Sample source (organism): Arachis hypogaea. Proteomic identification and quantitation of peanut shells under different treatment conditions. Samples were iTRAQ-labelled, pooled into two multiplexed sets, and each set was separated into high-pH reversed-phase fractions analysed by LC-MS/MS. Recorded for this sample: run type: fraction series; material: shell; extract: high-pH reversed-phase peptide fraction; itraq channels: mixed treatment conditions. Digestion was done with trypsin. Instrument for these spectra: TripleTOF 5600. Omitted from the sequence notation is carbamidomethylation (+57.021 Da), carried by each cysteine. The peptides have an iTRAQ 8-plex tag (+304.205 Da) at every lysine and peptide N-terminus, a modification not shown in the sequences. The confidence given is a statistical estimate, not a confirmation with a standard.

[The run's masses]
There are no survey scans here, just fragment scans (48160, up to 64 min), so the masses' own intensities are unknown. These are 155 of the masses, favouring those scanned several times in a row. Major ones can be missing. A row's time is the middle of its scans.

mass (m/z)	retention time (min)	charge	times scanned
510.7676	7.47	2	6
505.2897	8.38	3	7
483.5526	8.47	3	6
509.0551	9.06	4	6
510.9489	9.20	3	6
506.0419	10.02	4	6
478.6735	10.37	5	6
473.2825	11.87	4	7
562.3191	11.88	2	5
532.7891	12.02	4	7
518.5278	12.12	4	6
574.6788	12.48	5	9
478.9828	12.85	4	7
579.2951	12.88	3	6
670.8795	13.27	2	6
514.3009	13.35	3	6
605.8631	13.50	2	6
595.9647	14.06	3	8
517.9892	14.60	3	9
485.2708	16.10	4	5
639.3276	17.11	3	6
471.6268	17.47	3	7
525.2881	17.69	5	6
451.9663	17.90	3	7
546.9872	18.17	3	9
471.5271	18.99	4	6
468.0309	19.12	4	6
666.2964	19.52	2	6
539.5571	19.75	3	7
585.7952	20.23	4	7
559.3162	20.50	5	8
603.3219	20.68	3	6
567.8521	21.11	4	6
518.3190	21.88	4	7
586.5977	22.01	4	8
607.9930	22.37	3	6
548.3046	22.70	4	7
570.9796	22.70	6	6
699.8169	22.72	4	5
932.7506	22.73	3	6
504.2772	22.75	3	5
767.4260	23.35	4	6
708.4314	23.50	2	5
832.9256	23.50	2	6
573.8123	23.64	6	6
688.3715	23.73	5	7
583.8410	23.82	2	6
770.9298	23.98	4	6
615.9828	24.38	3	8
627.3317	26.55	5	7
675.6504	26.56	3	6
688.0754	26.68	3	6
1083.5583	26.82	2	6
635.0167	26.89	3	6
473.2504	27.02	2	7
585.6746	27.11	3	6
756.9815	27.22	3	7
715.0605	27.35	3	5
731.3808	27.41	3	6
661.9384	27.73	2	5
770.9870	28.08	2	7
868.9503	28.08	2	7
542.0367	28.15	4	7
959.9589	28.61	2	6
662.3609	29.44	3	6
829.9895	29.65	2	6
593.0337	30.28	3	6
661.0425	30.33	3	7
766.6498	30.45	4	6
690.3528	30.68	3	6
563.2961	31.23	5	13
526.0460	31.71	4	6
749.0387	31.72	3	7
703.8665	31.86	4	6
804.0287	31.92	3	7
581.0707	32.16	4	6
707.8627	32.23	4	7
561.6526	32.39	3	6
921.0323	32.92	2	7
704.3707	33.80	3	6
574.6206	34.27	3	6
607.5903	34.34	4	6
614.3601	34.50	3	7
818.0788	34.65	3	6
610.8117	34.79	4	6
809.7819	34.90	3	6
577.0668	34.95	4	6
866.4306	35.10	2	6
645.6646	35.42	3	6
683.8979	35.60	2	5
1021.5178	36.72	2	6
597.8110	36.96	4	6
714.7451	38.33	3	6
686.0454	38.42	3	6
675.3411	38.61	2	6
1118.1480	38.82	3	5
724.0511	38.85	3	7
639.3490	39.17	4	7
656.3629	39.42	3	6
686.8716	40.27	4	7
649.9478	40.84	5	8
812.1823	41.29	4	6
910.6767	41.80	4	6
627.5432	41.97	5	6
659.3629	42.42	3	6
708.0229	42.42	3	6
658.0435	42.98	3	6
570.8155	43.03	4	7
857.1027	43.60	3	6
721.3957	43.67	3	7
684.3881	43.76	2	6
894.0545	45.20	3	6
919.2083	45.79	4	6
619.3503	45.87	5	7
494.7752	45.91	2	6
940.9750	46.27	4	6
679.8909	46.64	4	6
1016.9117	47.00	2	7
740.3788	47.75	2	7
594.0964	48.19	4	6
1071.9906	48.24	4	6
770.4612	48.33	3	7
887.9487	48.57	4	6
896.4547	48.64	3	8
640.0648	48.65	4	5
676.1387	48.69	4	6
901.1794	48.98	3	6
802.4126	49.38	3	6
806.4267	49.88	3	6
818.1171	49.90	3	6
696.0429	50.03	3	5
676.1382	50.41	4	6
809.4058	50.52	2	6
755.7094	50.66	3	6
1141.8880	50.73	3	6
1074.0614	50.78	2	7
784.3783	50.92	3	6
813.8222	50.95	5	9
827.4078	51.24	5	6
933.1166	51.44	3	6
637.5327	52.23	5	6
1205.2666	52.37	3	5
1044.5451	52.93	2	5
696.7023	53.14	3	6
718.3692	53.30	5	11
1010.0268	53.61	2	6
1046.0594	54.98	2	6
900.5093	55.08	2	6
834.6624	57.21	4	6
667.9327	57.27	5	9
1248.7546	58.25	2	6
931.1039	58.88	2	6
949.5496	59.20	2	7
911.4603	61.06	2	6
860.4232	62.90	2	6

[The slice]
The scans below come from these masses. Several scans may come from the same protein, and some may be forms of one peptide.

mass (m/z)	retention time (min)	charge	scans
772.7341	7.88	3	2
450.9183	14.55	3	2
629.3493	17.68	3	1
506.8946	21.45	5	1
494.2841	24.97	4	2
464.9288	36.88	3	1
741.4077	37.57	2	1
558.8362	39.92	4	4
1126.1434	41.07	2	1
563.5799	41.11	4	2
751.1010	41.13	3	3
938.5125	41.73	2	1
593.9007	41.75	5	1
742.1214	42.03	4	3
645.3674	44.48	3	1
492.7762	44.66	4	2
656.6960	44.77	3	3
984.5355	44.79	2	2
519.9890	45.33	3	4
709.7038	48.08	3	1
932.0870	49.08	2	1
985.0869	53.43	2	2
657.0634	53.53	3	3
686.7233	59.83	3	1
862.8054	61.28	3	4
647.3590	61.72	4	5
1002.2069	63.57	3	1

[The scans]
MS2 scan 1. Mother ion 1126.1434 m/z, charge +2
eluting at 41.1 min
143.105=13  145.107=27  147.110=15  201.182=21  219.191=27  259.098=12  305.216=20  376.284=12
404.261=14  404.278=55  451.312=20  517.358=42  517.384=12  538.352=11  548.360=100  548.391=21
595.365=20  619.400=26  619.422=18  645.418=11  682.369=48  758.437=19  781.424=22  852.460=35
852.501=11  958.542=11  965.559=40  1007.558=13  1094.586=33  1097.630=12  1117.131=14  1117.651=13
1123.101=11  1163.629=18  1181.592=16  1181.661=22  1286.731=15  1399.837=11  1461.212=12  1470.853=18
Assignments:
y1 +K 451.312
y2 +P 548.360
y3 +A 619.400
y9 1286.731
y10 +I 1399.837
y11 +A 1470.853
b1 +V 404.278
b3 +YD 682.369
b4 +V 781.424
b5 +A 852.460
b6 +I 965.559
b7 +E 1094.586
b8-H2O 1163.629
a1 376.284
parent-H2O^2 1117.131
parent-NH3^2 1117.651
Best candidate: VYDVAIESPLQLAPK
Chance of being right: 99%
Close rivals: nothing close
From: Threonine dehydratase (Ahy_A02g005563, A0A445E7H4)

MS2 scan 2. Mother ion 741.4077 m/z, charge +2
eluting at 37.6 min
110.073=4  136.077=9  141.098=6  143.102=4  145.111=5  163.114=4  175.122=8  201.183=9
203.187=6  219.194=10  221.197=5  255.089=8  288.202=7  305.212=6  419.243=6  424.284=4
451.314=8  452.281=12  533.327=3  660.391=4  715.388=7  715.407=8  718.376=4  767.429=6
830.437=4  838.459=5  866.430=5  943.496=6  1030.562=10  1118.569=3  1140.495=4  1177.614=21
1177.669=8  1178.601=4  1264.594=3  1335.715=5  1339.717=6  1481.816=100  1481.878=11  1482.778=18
Assignments:
y1 +R 175.122
y2 +I 288.202
y6 715.407
y7 +D 830.437
y9 +SL 1030.562
b1 +F 452.281
b4 +SLD 767.429
b5 +A 838.459
b8-NH3 1177.614
a1 424.284
intact tag 305.212
Best candidate: FSLDAIENIR
Chance of being right: 99%
Close rivals: nothing close
From: ATP-grasp domain-containing protein (Ahy_B04g071272, A0A444ZKC7)

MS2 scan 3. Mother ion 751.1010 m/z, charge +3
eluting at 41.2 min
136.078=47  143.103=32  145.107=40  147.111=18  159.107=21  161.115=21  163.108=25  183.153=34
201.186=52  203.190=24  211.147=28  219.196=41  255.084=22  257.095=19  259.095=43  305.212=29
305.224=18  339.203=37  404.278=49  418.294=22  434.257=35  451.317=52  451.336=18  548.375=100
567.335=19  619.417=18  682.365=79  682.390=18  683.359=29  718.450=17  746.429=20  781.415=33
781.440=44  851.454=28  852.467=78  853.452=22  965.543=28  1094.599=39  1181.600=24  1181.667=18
The same neutral mass as scan 1, in a different charge state and at about the same time. The peaks in common include scan 1's b1, b3, b4, b5, b6, b7 and y1.
Assignments:
y1 +K 451.317
y2 +P 548.375
y3 +A 619.417
b1 +V 404.278
b2 +Y 567.335
b3 +D 682.365
b4 +V 781.440
b5 +A 852.467
b6 +I 965.543
b7 +E 1094.599
int. PLQ 339.203
Y immonium 136.078
intact tag 305.212
Best candidate: VYDVAIESPLQLAPK
Chance of being right: 99%
Close rivals: nothing close
From: Threonine dehydratase (Ahy_A02g005563, A0A445E7H4)

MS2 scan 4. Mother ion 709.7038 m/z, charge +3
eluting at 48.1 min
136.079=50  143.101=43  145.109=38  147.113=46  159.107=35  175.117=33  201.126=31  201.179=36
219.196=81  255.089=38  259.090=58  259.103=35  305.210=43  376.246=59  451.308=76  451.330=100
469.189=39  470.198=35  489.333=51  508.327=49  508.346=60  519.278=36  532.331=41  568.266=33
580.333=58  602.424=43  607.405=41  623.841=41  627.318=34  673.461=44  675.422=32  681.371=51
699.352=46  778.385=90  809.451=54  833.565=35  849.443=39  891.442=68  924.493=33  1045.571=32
Assignments:
y1 +R 175.117
y8 891.442
Best candidate: LIYDLADQGGELCSLR
Chance of being right: 45%
Close rivals: something unlisted [55%]
From: Histidine--tRNA ligase, cytoplasmic (Ahy_A04g021479, A0A445DKF6), if the peptide is right

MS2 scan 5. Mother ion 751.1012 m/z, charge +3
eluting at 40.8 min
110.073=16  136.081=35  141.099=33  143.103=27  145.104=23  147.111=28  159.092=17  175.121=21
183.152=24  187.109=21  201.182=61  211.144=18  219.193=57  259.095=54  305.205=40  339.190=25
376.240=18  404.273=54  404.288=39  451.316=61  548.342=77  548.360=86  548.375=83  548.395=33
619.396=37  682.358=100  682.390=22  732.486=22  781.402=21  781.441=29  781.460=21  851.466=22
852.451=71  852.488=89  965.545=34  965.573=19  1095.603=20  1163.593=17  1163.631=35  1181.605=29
The same precursor as scan 3 and at about the same time. Recurring here: that scan's b1, b3, b4, y1 and y2.
Assignments:
y1 +K 451.316
y2 +P 548.375
y3 +A 619.396
y4 +L 732.486
b1 +V 404.288
b3 +YD 682.358
b4 +V 781.441
b5 +A 852.488
b6 +I 965.573
b8-H2O 1163.631
Best candidate: VYDVAIESPLQLAPK
Chance of being right: 99%
Close rivals: nothing close
From: Threonine dehydratase (Ahy_A02g005563, A0A445E7H4)

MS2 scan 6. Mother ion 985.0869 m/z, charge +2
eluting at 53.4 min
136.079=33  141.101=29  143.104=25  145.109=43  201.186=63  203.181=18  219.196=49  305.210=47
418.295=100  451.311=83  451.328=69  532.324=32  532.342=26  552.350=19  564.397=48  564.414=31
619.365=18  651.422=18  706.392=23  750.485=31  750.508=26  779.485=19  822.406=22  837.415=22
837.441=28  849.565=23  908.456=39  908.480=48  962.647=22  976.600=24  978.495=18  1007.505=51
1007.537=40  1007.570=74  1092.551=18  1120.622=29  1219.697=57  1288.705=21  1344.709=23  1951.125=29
Assignments:
y1 +K 451.311
y2 +L 564.397
y4 +SV 750.508
y5 +V 849.565
y6 +L 962.647
b1 +I 418.295
b2 +N 532.342
b3 +S 619.365
b4 +S 706.392
b5 +M 837.441
b6 +A 908.480
b7 +V 1007.537
b8 +L 1120.622
b9 +V 1219.697
b10-H2O 1288.705
parent-NH3^2 976.600
intact tag 305.210
Best candidate: INSSMAVLVSVLK
Chance of being right: 99%
Close rivals: nothing close
From: NAD-dependent epimerase/dehydratase domain-containing protein (Ahy_A01g004331, A0A445EVS5)

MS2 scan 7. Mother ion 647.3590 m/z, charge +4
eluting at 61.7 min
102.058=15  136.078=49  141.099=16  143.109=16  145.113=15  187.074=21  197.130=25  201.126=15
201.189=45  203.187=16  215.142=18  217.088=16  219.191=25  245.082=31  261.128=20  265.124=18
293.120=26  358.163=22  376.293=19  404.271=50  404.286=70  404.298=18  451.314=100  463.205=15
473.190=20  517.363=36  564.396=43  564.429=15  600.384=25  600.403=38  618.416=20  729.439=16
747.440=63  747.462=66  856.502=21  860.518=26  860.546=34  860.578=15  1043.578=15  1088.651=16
Assignments:
y1 +K 451.314
y2 +I 564.396
y4 +YE 856.502
b1 +V 404.286
b2 +L 517.363
b3 +T 618.416
b4 +E 747.462
b5 +L 860.546
b7 +LD 1088.651
b3-H2O 600.403
b4-H2O 729.439
a1 376.293
int. LDE 358.163
int. DELD 473.190
Y immonium 136.078
Best candidate: VLTELLDELDVGEYEIK
Chance of being right: 99%
Close rivals: nothing close
From: Histidine--tRNA ligase, cytoplasmic (Ahy_A04g021479, A0A445DKF6)

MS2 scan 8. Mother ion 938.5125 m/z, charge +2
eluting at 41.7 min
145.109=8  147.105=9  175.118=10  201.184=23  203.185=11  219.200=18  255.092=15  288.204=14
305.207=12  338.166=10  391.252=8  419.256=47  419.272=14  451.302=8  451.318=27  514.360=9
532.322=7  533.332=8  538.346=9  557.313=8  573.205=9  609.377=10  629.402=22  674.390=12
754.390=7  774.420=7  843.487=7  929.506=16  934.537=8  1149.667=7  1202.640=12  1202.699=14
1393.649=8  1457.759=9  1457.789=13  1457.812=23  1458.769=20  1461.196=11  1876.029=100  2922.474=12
Assignments:
y1 +R 175.118
y2 +L 288.204
y5 +DIL 629.402
y10 1202.699
y13 +PGT 1457.789
b1 +N 419.256
b4 +PGT 674.390
b5-NH3 754.390
b11-H2O 1457.759
b11-NH3 1458.769
parent-H2O^2 929.506
Best candidate: NPGTPLFTDDILLR
Chance of being right: 90%
Close rivals: nothing close
From: CHD3-type chromatin-remodeling factor PICKLE (Ahy_B10g104574, A0A444X676)

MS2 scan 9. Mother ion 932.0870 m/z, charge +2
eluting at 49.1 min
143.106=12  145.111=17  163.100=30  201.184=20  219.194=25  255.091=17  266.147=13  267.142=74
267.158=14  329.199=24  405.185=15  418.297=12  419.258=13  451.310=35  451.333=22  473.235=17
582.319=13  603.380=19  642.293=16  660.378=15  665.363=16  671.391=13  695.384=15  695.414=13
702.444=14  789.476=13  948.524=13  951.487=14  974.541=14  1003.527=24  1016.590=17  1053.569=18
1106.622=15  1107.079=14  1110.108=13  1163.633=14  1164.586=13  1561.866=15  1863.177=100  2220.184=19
Assignments:
y1 +K 451.310
b1 +N 419.258
b3 +AL 603.380
b4 +V 702.444
b5 +S 789.476
b8 +GLG 1016.590
parent 1863.177
Best candidate: NALVSGLGLLGIK
Chance of being right: 90%
Close rivals: nothing close
From: Protein RETICULATA-RELATED 1 (Ahy_B10g101376, A0A444WZF6)

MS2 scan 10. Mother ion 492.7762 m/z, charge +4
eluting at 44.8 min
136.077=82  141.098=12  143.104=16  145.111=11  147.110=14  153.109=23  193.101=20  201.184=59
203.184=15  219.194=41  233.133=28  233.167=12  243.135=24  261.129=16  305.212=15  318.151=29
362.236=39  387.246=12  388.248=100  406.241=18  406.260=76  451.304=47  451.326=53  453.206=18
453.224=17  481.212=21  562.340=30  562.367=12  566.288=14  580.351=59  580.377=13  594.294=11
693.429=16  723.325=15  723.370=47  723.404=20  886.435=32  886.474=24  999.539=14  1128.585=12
Assignments:
y1 +K 451.326
y2 +E 580.351
b1 +T 406.260
b4 +PYG 723.404
b5 +Y 886.474
b6 +L 999.539
b7 +E 1128.585
y2-H2O 562.340
int. PYGY 481.212
int. PYGYL 594.294
Y immonium 136.077
intact tag 305.212
Best candidate: TPYGYLEFLEK
Chance of being right: 99%
Close rivals: nothing close
From: a variant or close relative of Bet v I/Major latex protein domain-containing protein (Ahy_A07g031754, A0A445C4X5)

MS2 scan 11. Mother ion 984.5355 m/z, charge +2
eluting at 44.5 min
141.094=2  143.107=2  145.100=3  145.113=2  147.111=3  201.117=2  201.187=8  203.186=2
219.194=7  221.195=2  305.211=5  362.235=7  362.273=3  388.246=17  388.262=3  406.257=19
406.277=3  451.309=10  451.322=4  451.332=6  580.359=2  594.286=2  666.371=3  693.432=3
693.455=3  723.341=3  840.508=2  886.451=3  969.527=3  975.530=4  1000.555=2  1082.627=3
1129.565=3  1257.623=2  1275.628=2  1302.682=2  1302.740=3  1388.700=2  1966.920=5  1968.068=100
The same neutral mass as scan 10, in a different charge state and at about the same time. Recurring here: scan 10's b1, y1 and y2.
Assignments:
y1 +K 451.322
y2 +E 580.359
y3 +L 693.455
y4 +F 840.508
y6 +LE 1082.627
y8 +GY 1302.740
b1 +T 406.257
b3 +PY 666.371
b5 +GY 886.451
b8 +LEF 1275.628
b8-H2O 1257.623
parent-H2O^2 975.530
intact tag 305.211
Best candidate: TPYGYLEFLEK
Chance of being right: 99%
Close rivals: nothing close
From: a variant or close relative of Bet v I/Major latex protein domain-containing protein (Ahy_A07g031754, A0A445C4X5)

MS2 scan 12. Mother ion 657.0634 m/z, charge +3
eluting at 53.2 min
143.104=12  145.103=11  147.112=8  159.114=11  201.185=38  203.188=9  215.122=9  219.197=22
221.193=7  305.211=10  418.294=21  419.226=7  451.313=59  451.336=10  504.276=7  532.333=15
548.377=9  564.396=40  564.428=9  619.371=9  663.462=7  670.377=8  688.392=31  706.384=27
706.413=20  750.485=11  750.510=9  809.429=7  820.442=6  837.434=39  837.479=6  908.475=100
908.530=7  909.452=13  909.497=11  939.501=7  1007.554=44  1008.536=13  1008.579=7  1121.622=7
The same neutral mass as scan 6, at another charge and at about the same time. Recurring here: scan 6's b2, b3, b5, b6, b7, y1, y2 and y4.
Assignments:
y1 +K 451.313
y2 +L 564.396
y3 +V 663.462
y4 +S 750.510
b1 +I 418.294
b2 +N 532.333
b3 +S 619.371
b4 +S 706.413
b5 +M 837.434
b6 +A 908.475
b7 +V 1007.554
b4-H2O 688.392
intact tag 305.211
Best candidate: INSSMAVLVSVLK
Chance of being right: 99%
Close rivals: nothing close
From: NAD-dependent epimerase/dehydratase domain-containing protein (Ahy_A01g004331, A0A445EVS5)

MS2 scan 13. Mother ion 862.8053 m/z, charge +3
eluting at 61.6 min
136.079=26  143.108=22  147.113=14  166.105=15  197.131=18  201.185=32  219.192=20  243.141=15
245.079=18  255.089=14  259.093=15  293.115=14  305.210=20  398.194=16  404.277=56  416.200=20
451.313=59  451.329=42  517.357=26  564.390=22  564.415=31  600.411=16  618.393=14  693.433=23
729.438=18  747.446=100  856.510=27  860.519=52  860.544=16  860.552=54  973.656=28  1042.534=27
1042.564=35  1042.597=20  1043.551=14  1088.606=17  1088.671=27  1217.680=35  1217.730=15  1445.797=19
Same neutral mass as scan 7, at another charge and at about the same time. Shared peaks include that scan's b1, b2, b4, b5, y1, y2 and y4.
Assignments:
y1 +K 451.313
y2 +I 564.390
y3 +E 693.433
y4 +Y 856.510
y6 +GE 1042.564
b1 +V 404.277
b2 +L 517.357
b4 +TE 747.446
b5 +L 860.544
b8 +LDE 1217.680
b10 +LD 1445.797
b3-H2O 600.411
b4-H2O 729.438
Y immonium 136.079
intact tag 305.210
Best candidate: VLTELLDELDVGEYEIK
Chance of being right: 99%
Close rivals: nothing close
From: Histidine--tRNA ligase, cytoplasmic (Ahy_A04g021479, A0A445DKF6)

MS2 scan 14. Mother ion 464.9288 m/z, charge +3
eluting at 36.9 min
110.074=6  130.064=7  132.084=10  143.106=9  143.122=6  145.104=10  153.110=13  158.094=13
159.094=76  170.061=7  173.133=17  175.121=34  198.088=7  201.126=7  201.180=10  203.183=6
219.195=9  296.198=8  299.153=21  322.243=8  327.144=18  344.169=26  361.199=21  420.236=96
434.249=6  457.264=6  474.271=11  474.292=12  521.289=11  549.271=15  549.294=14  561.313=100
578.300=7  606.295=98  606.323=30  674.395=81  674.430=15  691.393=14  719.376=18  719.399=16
Assignments:
y1 +R 175.121
y2 +W 361.199
y4 +SL 561.313
y5 +I 674.395
b1 +D 420.236
b3 +EG 606.295
b4 +I 719.399
y1-NH3 158.094
y2-NH3 344.169
y3-NH3 457.264
a2 521.289
a3 578.300
a4 691.393
W immonium 159.094
Best candidate: DEGIISLWR
Chance of being right: 98%
Close rivals: nothing close
From: ADP/ATP translocase (Ahy_A08g039822, A0A445BXG0)

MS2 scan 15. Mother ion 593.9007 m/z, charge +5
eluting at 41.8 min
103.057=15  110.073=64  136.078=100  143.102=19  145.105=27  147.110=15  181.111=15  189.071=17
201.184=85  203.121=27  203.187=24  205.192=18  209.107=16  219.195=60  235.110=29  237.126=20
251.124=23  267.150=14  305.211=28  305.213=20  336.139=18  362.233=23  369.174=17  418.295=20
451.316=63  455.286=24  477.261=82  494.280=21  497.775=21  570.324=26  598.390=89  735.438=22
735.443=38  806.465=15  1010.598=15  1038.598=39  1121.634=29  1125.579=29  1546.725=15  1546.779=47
Assignments:
y1 +K 451.316
y2 +F 598.390
y3 +H 735.443
y6^2 +GMA 497.775
y7 +M 1125.579
b1 +G 362.233
b2 +D 477.261
b3^2 +K 455.286
b4 +E 1038.598
b5^2 +T 570.324
b8 +YED 1546.779
b5-H2O 1121.634
a4 1010.598
H immonium 110.073
Y immonium 136.078
intact tag 305.211
Best candidate: GDKETYEDFFMGMAHFK
Chance of being right: 99%
Close rivals: nothing close
From: NAD-dependent epimerase/dehydratase domain-containing protein (Ahy_A01g004331, A0A445EVS5)

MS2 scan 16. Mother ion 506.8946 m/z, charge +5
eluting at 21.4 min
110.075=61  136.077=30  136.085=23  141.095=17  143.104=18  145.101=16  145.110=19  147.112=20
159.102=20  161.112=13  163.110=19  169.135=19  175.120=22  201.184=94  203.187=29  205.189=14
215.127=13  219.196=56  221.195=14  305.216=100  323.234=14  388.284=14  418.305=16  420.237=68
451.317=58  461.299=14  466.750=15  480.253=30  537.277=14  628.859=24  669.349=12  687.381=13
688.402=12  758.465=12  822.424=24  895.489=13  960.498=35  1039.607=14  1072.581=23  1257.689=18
Assignments:
y1 +K 451.317
b1 +D 420.237
b5 822.424
b6^2 +H 480.253
b7 +I 1072.581
b9^2 +LA 628.859
b6-CH4SO 895.489
Best candidate: DIAM[Oxidation]AHILAFENKK selected as M+1
Chance of being right: 55%
Close rivals: something unlisted [45%]
From: NAD-dependent epimerase/dehydratase domain-containing protein (Ahy_A01g004331, A0A445EVS5), if the peptide is right

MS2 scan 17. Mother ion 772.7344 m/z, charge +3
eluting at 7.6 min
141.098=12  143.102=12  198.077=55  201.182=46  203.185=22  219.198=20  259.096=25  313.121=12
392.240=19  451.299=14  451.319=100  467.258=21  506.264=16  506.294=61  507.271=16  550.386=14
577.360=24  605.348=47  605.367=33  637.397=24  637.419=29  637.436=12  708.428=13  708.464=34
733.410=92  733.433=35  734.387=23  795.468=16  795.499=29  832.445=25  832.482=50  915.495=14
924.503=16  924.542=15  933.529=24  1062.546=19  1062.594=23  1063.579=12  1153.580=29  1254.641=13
Assignments:
y1 +K 451.319
y2 +V 550.386
y3 +S 637.419
y4 +A 708.464
y5 +S 795.499
y6 +E 924.542
y8 +NN[Deamidated] 1153.580
y9 +T 1254.641
b1 +S 392.240
b2 +N 506.294
b3 +V 605.348
b4 +Q 733.410
b5 +V 832.482
b6 +T 933.529
b7 +E 1062.594
a3 577.360
Best candidate: SNVQVTETNN[Deamidated]ESASVK
Chance of being right: 45%
Close rivals: SNVQVTETN[Deamidated]NESASVK [40%]; SNVQVTETNNESASVK selected as M+1 [10%]
From: Bet v I/Major latex protein domain-containing protein (Ahy_A07g031754, A0A445C4X5)

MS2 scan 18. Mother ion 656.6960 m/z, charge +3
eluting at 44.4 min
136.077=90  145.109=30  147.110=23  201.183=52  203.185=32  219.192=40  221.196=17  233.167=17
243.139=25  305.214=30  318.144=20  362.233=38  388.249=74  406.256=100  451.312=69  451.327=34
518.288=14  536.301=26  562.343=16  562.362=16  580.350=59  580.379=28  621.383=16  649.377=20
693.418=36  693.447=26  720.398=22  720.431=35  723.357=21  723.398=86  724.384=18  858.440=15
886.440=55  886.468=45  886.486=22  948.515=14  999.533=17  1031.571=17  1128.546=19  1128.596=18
The same neutral mass as scan 10, in a different charge state and at about the same time. The peaks in common include that scan's b1, b4, b5, b6, b7 and y2.
Assignments:
y1 +K 451.312
y2 +E 580.350
y3 +L 693.447
b1 +T 406.256
b4 +PYG 723.398
b5 +Y 886.468
b6 +L 999.533
b7 +E 1128.596
y2-H2O 562.343
y9-H2O^2 724.384
int. PYG 318.144
Y immonium 136.077
Best candidate: TPYGYLEFLEK
Chance of being right: 99%
Close rivals: nothing close
From: a variant or close relative of Bet v I/Major latex protein domain-containing protein (Ahy_A07g031754, A0A445C4X5)

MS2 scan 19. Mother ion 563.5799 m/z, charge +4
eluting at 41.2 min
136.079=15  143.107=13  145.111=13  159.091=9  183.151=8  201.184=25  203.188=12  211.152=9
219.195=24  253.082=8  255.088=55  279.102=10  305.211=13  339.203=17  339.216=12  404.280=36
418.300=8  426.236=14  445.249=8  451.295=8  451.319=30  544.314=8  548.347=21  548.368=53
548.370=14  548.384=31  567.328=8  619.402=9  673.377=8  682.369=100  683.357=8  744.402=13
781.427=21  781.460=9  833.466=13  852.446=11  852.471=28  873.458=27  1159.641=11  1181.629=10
Same neutral mass as scan 5, at another charge and at about the same time. The peaks in common include scan 5's b1, b3, b4, b5, y1, y2 and y3.
Assignments:
y1 +K 451.319
y2 +P 548.370
y3 +A 619.402
b1 +V 404.280
b3 +YD 682.369
b4 +V 781.427
b5 +A 852.471
b8 +IES 1181.629
int. PLQ 339.203
int. SPLQ 426.236
intact tag 305.211
Best candidate: VYDVAIESPLQLAPK
Chance of being right: 99%
Close rivals: nothing close
From: Threonine dehydratase (Ahy_A02g005563, A0A445E7H4)

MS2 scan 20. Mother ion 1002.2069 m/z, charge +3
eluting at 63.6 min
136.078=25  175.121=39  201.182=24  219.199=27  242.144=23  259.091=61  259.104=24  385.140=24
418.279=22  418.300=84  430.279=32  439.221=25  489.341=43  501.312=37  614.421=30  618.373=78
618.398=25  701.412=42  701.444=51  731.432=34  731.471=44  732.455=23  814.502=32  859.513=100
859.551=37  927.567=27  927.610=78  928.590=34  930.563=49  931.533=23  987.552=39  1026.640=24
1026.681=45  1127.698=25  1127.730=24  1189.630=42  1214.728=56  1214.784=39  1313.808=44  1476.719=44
Assignments:
y1 +R 175.121
y4 +AAL 430.279
y5 +A 501.312
y7 +SL 701.444
y8 +L 814.502
y9 +L 927.610
y10 +V 1026.681
y11 +T 1127.730
y12 +S 1214.728
y13 +V 1313.808
b1 +L 418.300
b2 +A 489.341
b3 +E 618.373
b4 +I 731.471
b5 +Q 859.513
b6 +A 930.563
b9 +GSD 1189.630
Best candidate: LAEIQAGSDGTEQSVSTVLLSLAAALR
Chance of being right: 99%
Close rivals: nothing close
From: Histidine--tRNA ligase, cytoplasmic (Ahy_A04g021479, A0A445DKF6)

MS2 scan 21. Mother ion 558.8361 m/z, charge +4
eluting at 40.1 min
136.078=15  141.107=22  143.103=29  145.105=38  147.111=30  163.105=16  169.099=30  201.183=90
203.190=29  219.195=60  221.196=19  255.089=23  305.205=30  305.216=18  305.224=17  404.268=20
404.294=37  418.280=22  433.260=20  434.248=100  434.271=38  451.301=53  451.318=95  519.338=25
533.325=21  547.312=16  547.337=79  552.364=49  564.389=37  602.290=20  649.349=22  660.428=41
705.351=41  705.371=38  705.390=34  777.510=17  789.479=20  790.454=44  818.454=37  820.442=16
Assignments:
y1 +K 451.318
y4 +NVL 777.510
b1 +E 434.248
b2 +I 547.337
b3 +L 660.428
b4 +E 789.479
a2 519.338
Best candidate: EILEPAIQGTVNVLK
Chance of being right: 90%
Close rivals: nothing close
From: NAD-dependent epimerase/dehydratase domain-containing protein (Ahy_A01g004331, A0A445EVS5)

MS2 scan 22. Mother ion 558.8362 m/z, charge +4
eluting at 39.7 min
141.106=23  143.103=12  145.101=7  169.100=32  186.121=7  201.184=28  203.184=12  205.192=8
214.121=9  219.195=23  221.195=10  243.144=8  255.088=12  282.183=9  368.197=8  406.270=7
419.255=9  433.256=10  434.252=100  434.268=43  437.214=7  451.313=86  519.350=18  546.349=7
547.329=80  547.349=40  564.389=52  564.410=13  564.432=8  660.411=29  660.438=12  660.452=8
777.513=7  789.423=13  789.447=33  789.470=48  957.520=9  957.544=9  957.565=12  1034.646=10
The same precursor as scan 21 and at about the same time. Shared peaks include that scan's b1, b2, b4, y1 and y4.
Assignments:
y1 +K 451.313
y2 +L 564.410
y4 +NV 777.513
y7 +GTV 1034.646
b1 +E 434.252
b2 +I 547.349
b3 +L 660.411
b4 +E 789.470
b6 +PA 957.565
a2 519.350
int. VN 214.121
int. PAI 282.183
Best candidate: EILEPAIQGTVNVLK
Chance of being right: 99%
Close rivals: nothing close
From: NAD-dependent epimerase/dehydratase domain-containing protein (Ahy_A01g004331, A0A445EVS5)

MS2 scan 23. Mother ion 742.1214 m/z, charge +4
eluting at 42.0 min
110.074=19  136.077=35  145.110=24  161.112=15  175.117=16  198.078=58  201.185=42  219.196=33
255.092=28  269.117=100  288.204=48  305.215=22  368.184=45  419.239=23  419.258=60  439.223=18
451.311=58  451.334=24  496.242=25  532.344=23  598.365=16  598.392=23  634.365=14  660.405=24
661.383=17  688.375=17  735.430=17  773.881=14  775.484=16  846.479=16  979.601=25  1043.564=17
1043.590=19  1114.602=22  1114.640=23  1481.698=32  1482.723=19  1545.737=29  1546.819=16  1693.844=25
Assignments:
y1 +K 451.311
y2 +F 598.392
b8^2 773.881
b9 +F 1693.844
H immonium 110.074
Y immonium 136.077
intact tag 305.215
Best candidate: GDKETYEDFFMGMAHFK
Chance of being right: 90%
Close rivals: nothing close
From: NAD-dependent epimerase/dehydratase domain-containing protein (Ahy_A01g004331, A0A445EVS5)

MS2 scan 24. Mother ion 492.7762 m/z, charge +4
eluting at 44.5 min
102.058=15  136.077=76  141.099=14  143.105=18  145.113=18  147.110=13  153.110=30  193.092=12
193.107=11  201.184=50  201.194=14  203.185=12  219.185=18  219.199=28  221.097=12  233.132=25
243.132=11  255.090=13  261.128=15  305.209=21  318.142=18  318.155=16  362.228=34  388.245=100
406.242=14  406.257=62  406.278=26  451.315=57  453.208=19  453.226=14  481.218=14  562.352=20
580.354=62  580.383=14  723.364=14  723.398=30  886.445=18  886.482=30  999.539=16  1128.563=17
Same precursor as scan 10 and at about the same time. Shared peaks include scan 10's b1, b4, b6, b7, y1 and y2.
Assignments:
y1 +K 451.315
y2 +E 580.354
b1 +T 406.257
b4 +PYG 723.398
b5 +Y 886.445
b6 +L 999.539
b7 +E 1128.563
y2-H2O 562.352
int. PYG 318.142
Y immonium 136.077
intact tag 305.209
Best candidate: TPYGYLEFLEK
Chance of being right: 99%
Close rivals: nothing close
From: a variant or close relative of Bet v I/Major latex protein domain-containing protein (Ahy_A07g031754, A0A445C4X5)

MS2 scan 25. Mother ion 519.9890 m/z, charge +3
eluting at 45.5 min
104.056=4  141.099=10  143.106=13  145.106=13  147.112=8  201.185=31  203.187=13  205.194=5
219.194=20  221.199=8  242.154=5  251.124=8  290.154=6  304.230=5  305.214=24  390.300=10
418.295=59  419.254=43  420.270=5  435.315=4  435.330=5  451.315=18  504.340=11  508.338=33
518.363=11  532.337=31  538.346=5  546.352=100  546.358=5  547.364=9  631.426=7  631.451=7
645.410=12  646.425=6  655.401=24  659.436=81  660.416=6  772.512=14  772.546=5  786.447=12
Assignments:
y1 +K 451.315
y2 +G 508.338
y3 +F 655.401
y4 +M 786.447
b1 +L 418.295
b2 +Q 546.358
b3 +L 659.436
b4 +I 772.512
a1 390.300
a2 518.363
a3 631.451
intact tag 305.214
Best candidate: LQLIMFGK
Chance of being right: 99%
Close rivals: nothing close
From: ADP/ATP translocase (Ahy_A08g039822, A0A445BXG0)

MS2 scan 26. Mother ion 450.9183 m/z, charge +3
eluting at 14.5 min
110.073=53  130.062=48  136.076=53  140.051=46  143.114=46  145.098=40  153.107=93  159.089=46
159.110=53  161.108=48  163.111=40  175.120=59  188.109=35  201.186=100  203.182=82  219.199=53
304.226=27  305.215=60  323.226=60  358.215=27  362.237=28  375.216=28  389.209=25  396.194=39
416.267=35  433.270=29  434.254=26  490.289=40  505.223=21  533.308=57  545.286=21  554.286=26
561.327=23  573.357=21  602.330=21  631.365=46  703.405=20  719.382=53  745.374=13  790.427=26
Assignments:
y1 +R 175.120
y5 533.308
y6 +W 719.382
y7 +A 790.427
b1 +Q 433.270
b2 +G 490.289
b3 +A 561.327
y3-NH3 358.215
Best candidate: QGAAWGTSLR
Chance of being right: 99%
Close rivals: nothing close
From: Eukaryotic translation initiation factor isoform 4E (eIF(iso)4E, A0A445AGS0)

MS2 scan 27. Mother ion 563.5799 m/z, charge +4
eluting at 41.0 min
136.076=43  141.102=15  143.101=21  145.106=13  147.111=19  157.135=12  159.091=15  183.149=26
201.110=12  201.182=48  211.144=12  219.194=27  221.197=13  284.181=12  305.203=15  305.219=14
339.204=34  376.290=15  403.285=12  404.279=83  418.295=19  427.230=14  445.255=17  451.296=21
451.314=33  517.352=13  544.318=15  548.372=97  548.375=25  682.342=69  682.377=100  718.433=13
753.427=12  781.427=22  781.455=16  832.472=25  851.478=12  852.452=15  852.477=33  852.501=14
The same precursor as scan 19 and at about the same time. The peaks in common include scan 19's b1, b3, b4, b5, y1 and y2.
Assignments:
y1 +K 451.314
y2 +P 548.372
b1 +V 404.279
b3 +YD 682.377
b4 +V 781.427
b5 +A 852.477
a1 376.290
int. PL-CO 183.149
int. PL 211.144
int. PLQ 339.204
Y immonium 136.076
Best candidate: VYDVAIESPLQLAPK
Chance of being right: 90%
Close rivals: nothing close
From: Threonine dehydratase (Ahy_A02g005563, A0A445E7H4)

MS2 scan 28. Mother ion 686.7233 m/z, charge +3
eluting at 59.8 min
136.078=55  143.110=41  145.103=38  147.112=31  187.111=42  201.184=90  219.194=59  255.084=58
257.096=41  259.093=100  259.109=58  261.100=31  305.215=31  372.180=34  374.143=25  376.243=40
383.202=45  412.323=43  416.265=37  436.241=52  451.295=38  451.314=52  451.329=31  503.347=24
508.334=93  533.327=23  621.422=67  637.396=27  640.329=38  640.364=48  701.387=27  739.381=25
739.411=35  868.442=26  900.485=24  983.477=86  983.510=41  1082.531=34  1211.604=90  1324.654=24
Assignments:
y1 +K 451.314
y2 +G 508.334
y3 +L 621.422
b1 +M 436.241
b3 +GF 640.329
b4 +V 739.411
b5 +E 868.442
b6 +D 983.477
b7 +V 1082.531
b8 +E 1211.604
b9 +L 1324.654
Best candidate: MGFVEDVELILGK
Chance of being right: 99%
Close rivals: nothing close
From: DEAD-box ATP-dependent RNA helicase 7 (Ahy_A05g023890, A0A445D5G6)

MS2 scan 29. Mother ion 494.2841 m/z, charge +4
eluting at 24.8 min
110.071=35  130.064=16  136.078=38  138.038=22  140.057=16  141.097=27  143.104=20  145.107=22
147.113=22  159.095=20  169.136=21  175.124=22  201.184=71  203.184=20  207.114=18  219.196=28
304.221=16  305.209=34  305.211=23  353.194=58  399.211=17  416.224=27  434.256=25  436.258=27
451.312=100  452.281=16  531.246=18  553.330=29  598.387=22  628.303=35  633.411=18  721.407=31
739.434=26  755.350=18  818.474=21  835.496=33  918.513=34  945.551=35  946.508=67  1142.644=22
Assignments:
y1 +K 451.312
y2 +F 598.387
b3^2 +RED 353.194
b4 +L 818.474
b5 +Q 946.508
b7 +PV 1142.644
intact tag 305.211
Best candidate: REDLQPVFSFK
Chance of being right: 99%
Close rivals: nothing close
From: Threonine dehydratase (Ahy_A02g005563, A0A445E7H4)

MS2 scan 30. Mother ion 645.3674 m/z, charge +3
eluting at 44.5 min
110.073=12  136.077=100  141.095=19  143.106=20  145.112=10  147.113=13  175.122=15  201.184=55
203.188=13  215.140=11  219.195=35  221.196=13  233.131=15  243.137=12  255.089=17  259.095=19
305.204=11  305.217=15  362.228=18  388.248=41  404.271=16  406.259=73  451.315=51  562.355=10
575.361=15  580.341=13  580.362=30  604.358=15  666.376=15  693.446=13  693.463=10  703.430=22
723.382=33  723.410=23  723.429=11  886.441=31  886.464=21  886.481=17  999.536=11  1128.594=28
Assignments:
y1 +K 451.315
y2 +E 580.362
y3 +L 693.446
b1 +T 406.259
b3 +PY 666.376
b4 +G 723.410
b5 +Y 886.464
b6 +L 999.536
b7 +E 1128.594
y2-H2O 562.355
Y immonium 136.077
Best candidate: TPYGYLELLEK
Chance of being right: 99%
Close rivals: nothing close
From: Bet v I/Major latex protein domain-containing protein (Ahy_A07g031754, A0A445C4X5)

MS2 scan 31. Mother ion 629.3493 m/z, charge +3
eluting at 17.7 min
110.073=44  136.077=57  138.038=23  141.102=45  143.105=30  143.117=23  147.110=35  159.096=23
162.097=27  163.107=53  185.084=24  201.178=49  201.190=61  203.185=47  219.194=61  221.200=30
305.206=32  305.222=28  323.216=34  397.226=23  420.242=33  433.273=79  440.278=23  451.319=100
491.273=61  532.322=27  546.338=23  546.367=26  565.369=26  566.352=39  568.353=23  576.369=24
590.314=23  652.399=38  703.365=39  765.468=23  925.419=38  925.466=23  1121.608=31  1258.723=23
Assignments:
y1 +K 451.319
y2 +N 565.369
y3 +S 652.399
y4 +L 765.468
b1 +Q 433.273
b2 +I 546.367
b7 1121.608
Best candidate: QISCSLQLSNK
Chance of being right: 99%
Close rivals: nothing close
From: MSP domain-containing protein (Ahy_A05g024560, A0A444Z8T6)

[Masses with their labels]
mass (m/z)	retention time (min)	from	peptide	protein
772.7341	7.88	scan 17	SNVQVTETNN[Deamidated]ESASVK (modification uncertain)	Bet v I/Major latex protein domain-containing protein (A0A445C4X5)
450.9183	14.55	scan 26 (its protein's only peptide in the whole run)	QGAAWGTSLR	eIF(iso)4E (rests on one peptide)
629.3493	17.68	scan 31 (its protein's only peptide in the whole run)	QISCSLQLSNK	MSP domain-containing protein (A0A444Z8T6) (rests on one peptide)
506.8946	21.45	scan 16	DIAM[Oxidation]AHILAFENKK selected as M+1 (uncertain)	NAD-dependent epimerase/dehydratase domain-containing protein (A0A445EVS5), if the peptide is right
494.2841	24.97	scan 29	REDLQPVFSFK	Threonine dehydratase (A0A445E7H4)
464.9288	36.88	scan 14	DEGIISLWR	ADP/ATP translocase (A0A445BXG0)
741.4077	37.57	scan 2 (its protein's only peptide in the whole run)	FSLDAIENIR	ATP-grasp domain-containing protein (A0A444ZKC7) (rests on one peptide)
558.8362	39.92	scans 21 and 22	EILEPAIQGTVNVLK	NAD-dependent epimerase/dehydratase domain-containing protein (A0A445EVS5)
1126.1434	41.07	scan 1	VYDVAIESPLQLAPK	Threonine dehydratase (A0A445E7H4)
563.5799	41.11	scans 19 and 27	VYDVAIESPLQLAPK	Threonine dehydratase (A0A445E7H4)
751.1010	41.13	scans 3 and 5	VYDVAIESPLQLAPK	Threonine dehydratase (A0A445E7H4)
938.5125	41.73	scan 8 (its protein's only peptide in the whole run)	NPGTPLFTDDILLR	CHD3-type chromatin-remodeling factor PICKLE (A0A444X676) (rests on one peptide)
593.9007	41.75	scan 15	GDKETYEDFFMGMAHFK	NAD-dependent epimerase/dehydratase domain-containing protein (A0A445EVS5)
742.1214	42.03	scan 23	GDKETYEDFFMGMAHFK	NAD-dependent epimerase/dehydratase domain-containing protein (A0A445EVS5)
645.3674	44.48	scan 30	TPYGYLELLEK	Bet v I/Major latex protein domain-containing protein (A0A445C4X5)
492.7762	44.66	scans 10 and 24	TPYGYLEFLEK	a variant or close relative of Bet v I/Major latex protein domain-containing protein (A0A445C4X5)
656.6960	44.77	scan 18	TPYGYLEFLEK	a variant or close relative of Bet v I/Major latex protein domain-containing protein (A0A445C4X5)
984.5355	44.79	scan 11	TPYGYLEFLEK	a variant or close relative of Bet v I/Major latex protein domain-containing protein (A0A445C4X5)
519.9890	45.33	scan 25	LQLIMFGK	ADP/ATP translocase (A0A445BXG0)
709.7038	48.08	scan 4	LIYDLADQGGELCSLR (only a guess)	Histidine--tRNA ligase, cytoplasmic (A0A445DKF6), if the peptide is right
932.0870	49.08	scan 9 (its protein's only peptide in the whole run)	NALVSGLGLLGIK	Protein RETICULATA-RELATED 1 (A0A444WZF6) (rests on one peptide)
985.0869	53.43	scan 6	INSSMAVLVSVLK	NAD-dependent epimerase/dehydratase domain-containing protein (A0A445EVS5)
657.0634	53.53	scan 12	INSSMAVLVSVLK	NAD-dependent epimerase/dehydratase domain-containing protein (A0A445EVS5)
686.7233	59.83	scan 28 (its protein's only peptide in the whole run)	MGFVEDVELILGK	DEAD-box ATP-dependent RNA helicase 7 (A0A445D5G6) (rests on one peptide)
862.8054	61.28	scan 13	VLTELLDELDVGEYEIK	Histidine--tRNA ligase, cytoplasmic (A0A445DKF6)
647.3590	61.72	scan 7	VLTELLDELDVGEYEIK	Histidine--tRNA ligase, cytoplasmic (A0A445DKF6)
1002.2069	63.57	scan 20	LAEIQAGSDGTEQSVSTVLLSLAAALR	Histidine--tRNA ligase, cytoplasmic (A0A445DKF6)

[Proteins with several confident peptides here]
- Scans 1, 3, 5, 19, 27 and 29: 2 peptides of Threonine dehydratase (Ahy_A02g005563, A0A445E7H4). These scans cover residues 126-140 and 153-163 of its 614 residues.
- Scans 6, 12, 15, 21, 22 and 23: 3 peptides of NAD-dependent epimerase/dehydratase domain-containing protein (Ahy_A01g004331, A0A445EVS5). These scans cover residues 96-110 and 198-227 of its 319 residues. Scan 16 may belong here too.
- Scans 7, 13 and 20: 2 peptides of Histidine--tRNA ligase, cytoplasmic (Ahy_A04g021479, A0A445DKF6). These scans cover residues 233-259 and 576-592 of its 875 residues. Scan 4 may belong here too.
- Scans 10, 11, 17, 18, 24 and 30: 3 peptides of Bet v I/Major latex protein domain-containing protein (Ahy_A07g031754, A0A445C4X5) or of its close relatives.
- Scans 14 and 25: 2 peptides of ADP/ATP translocase (Ahy_A08g039822, A0A445BXG0). These scans cover residues 128-136 and 357-364 of its 371 residues.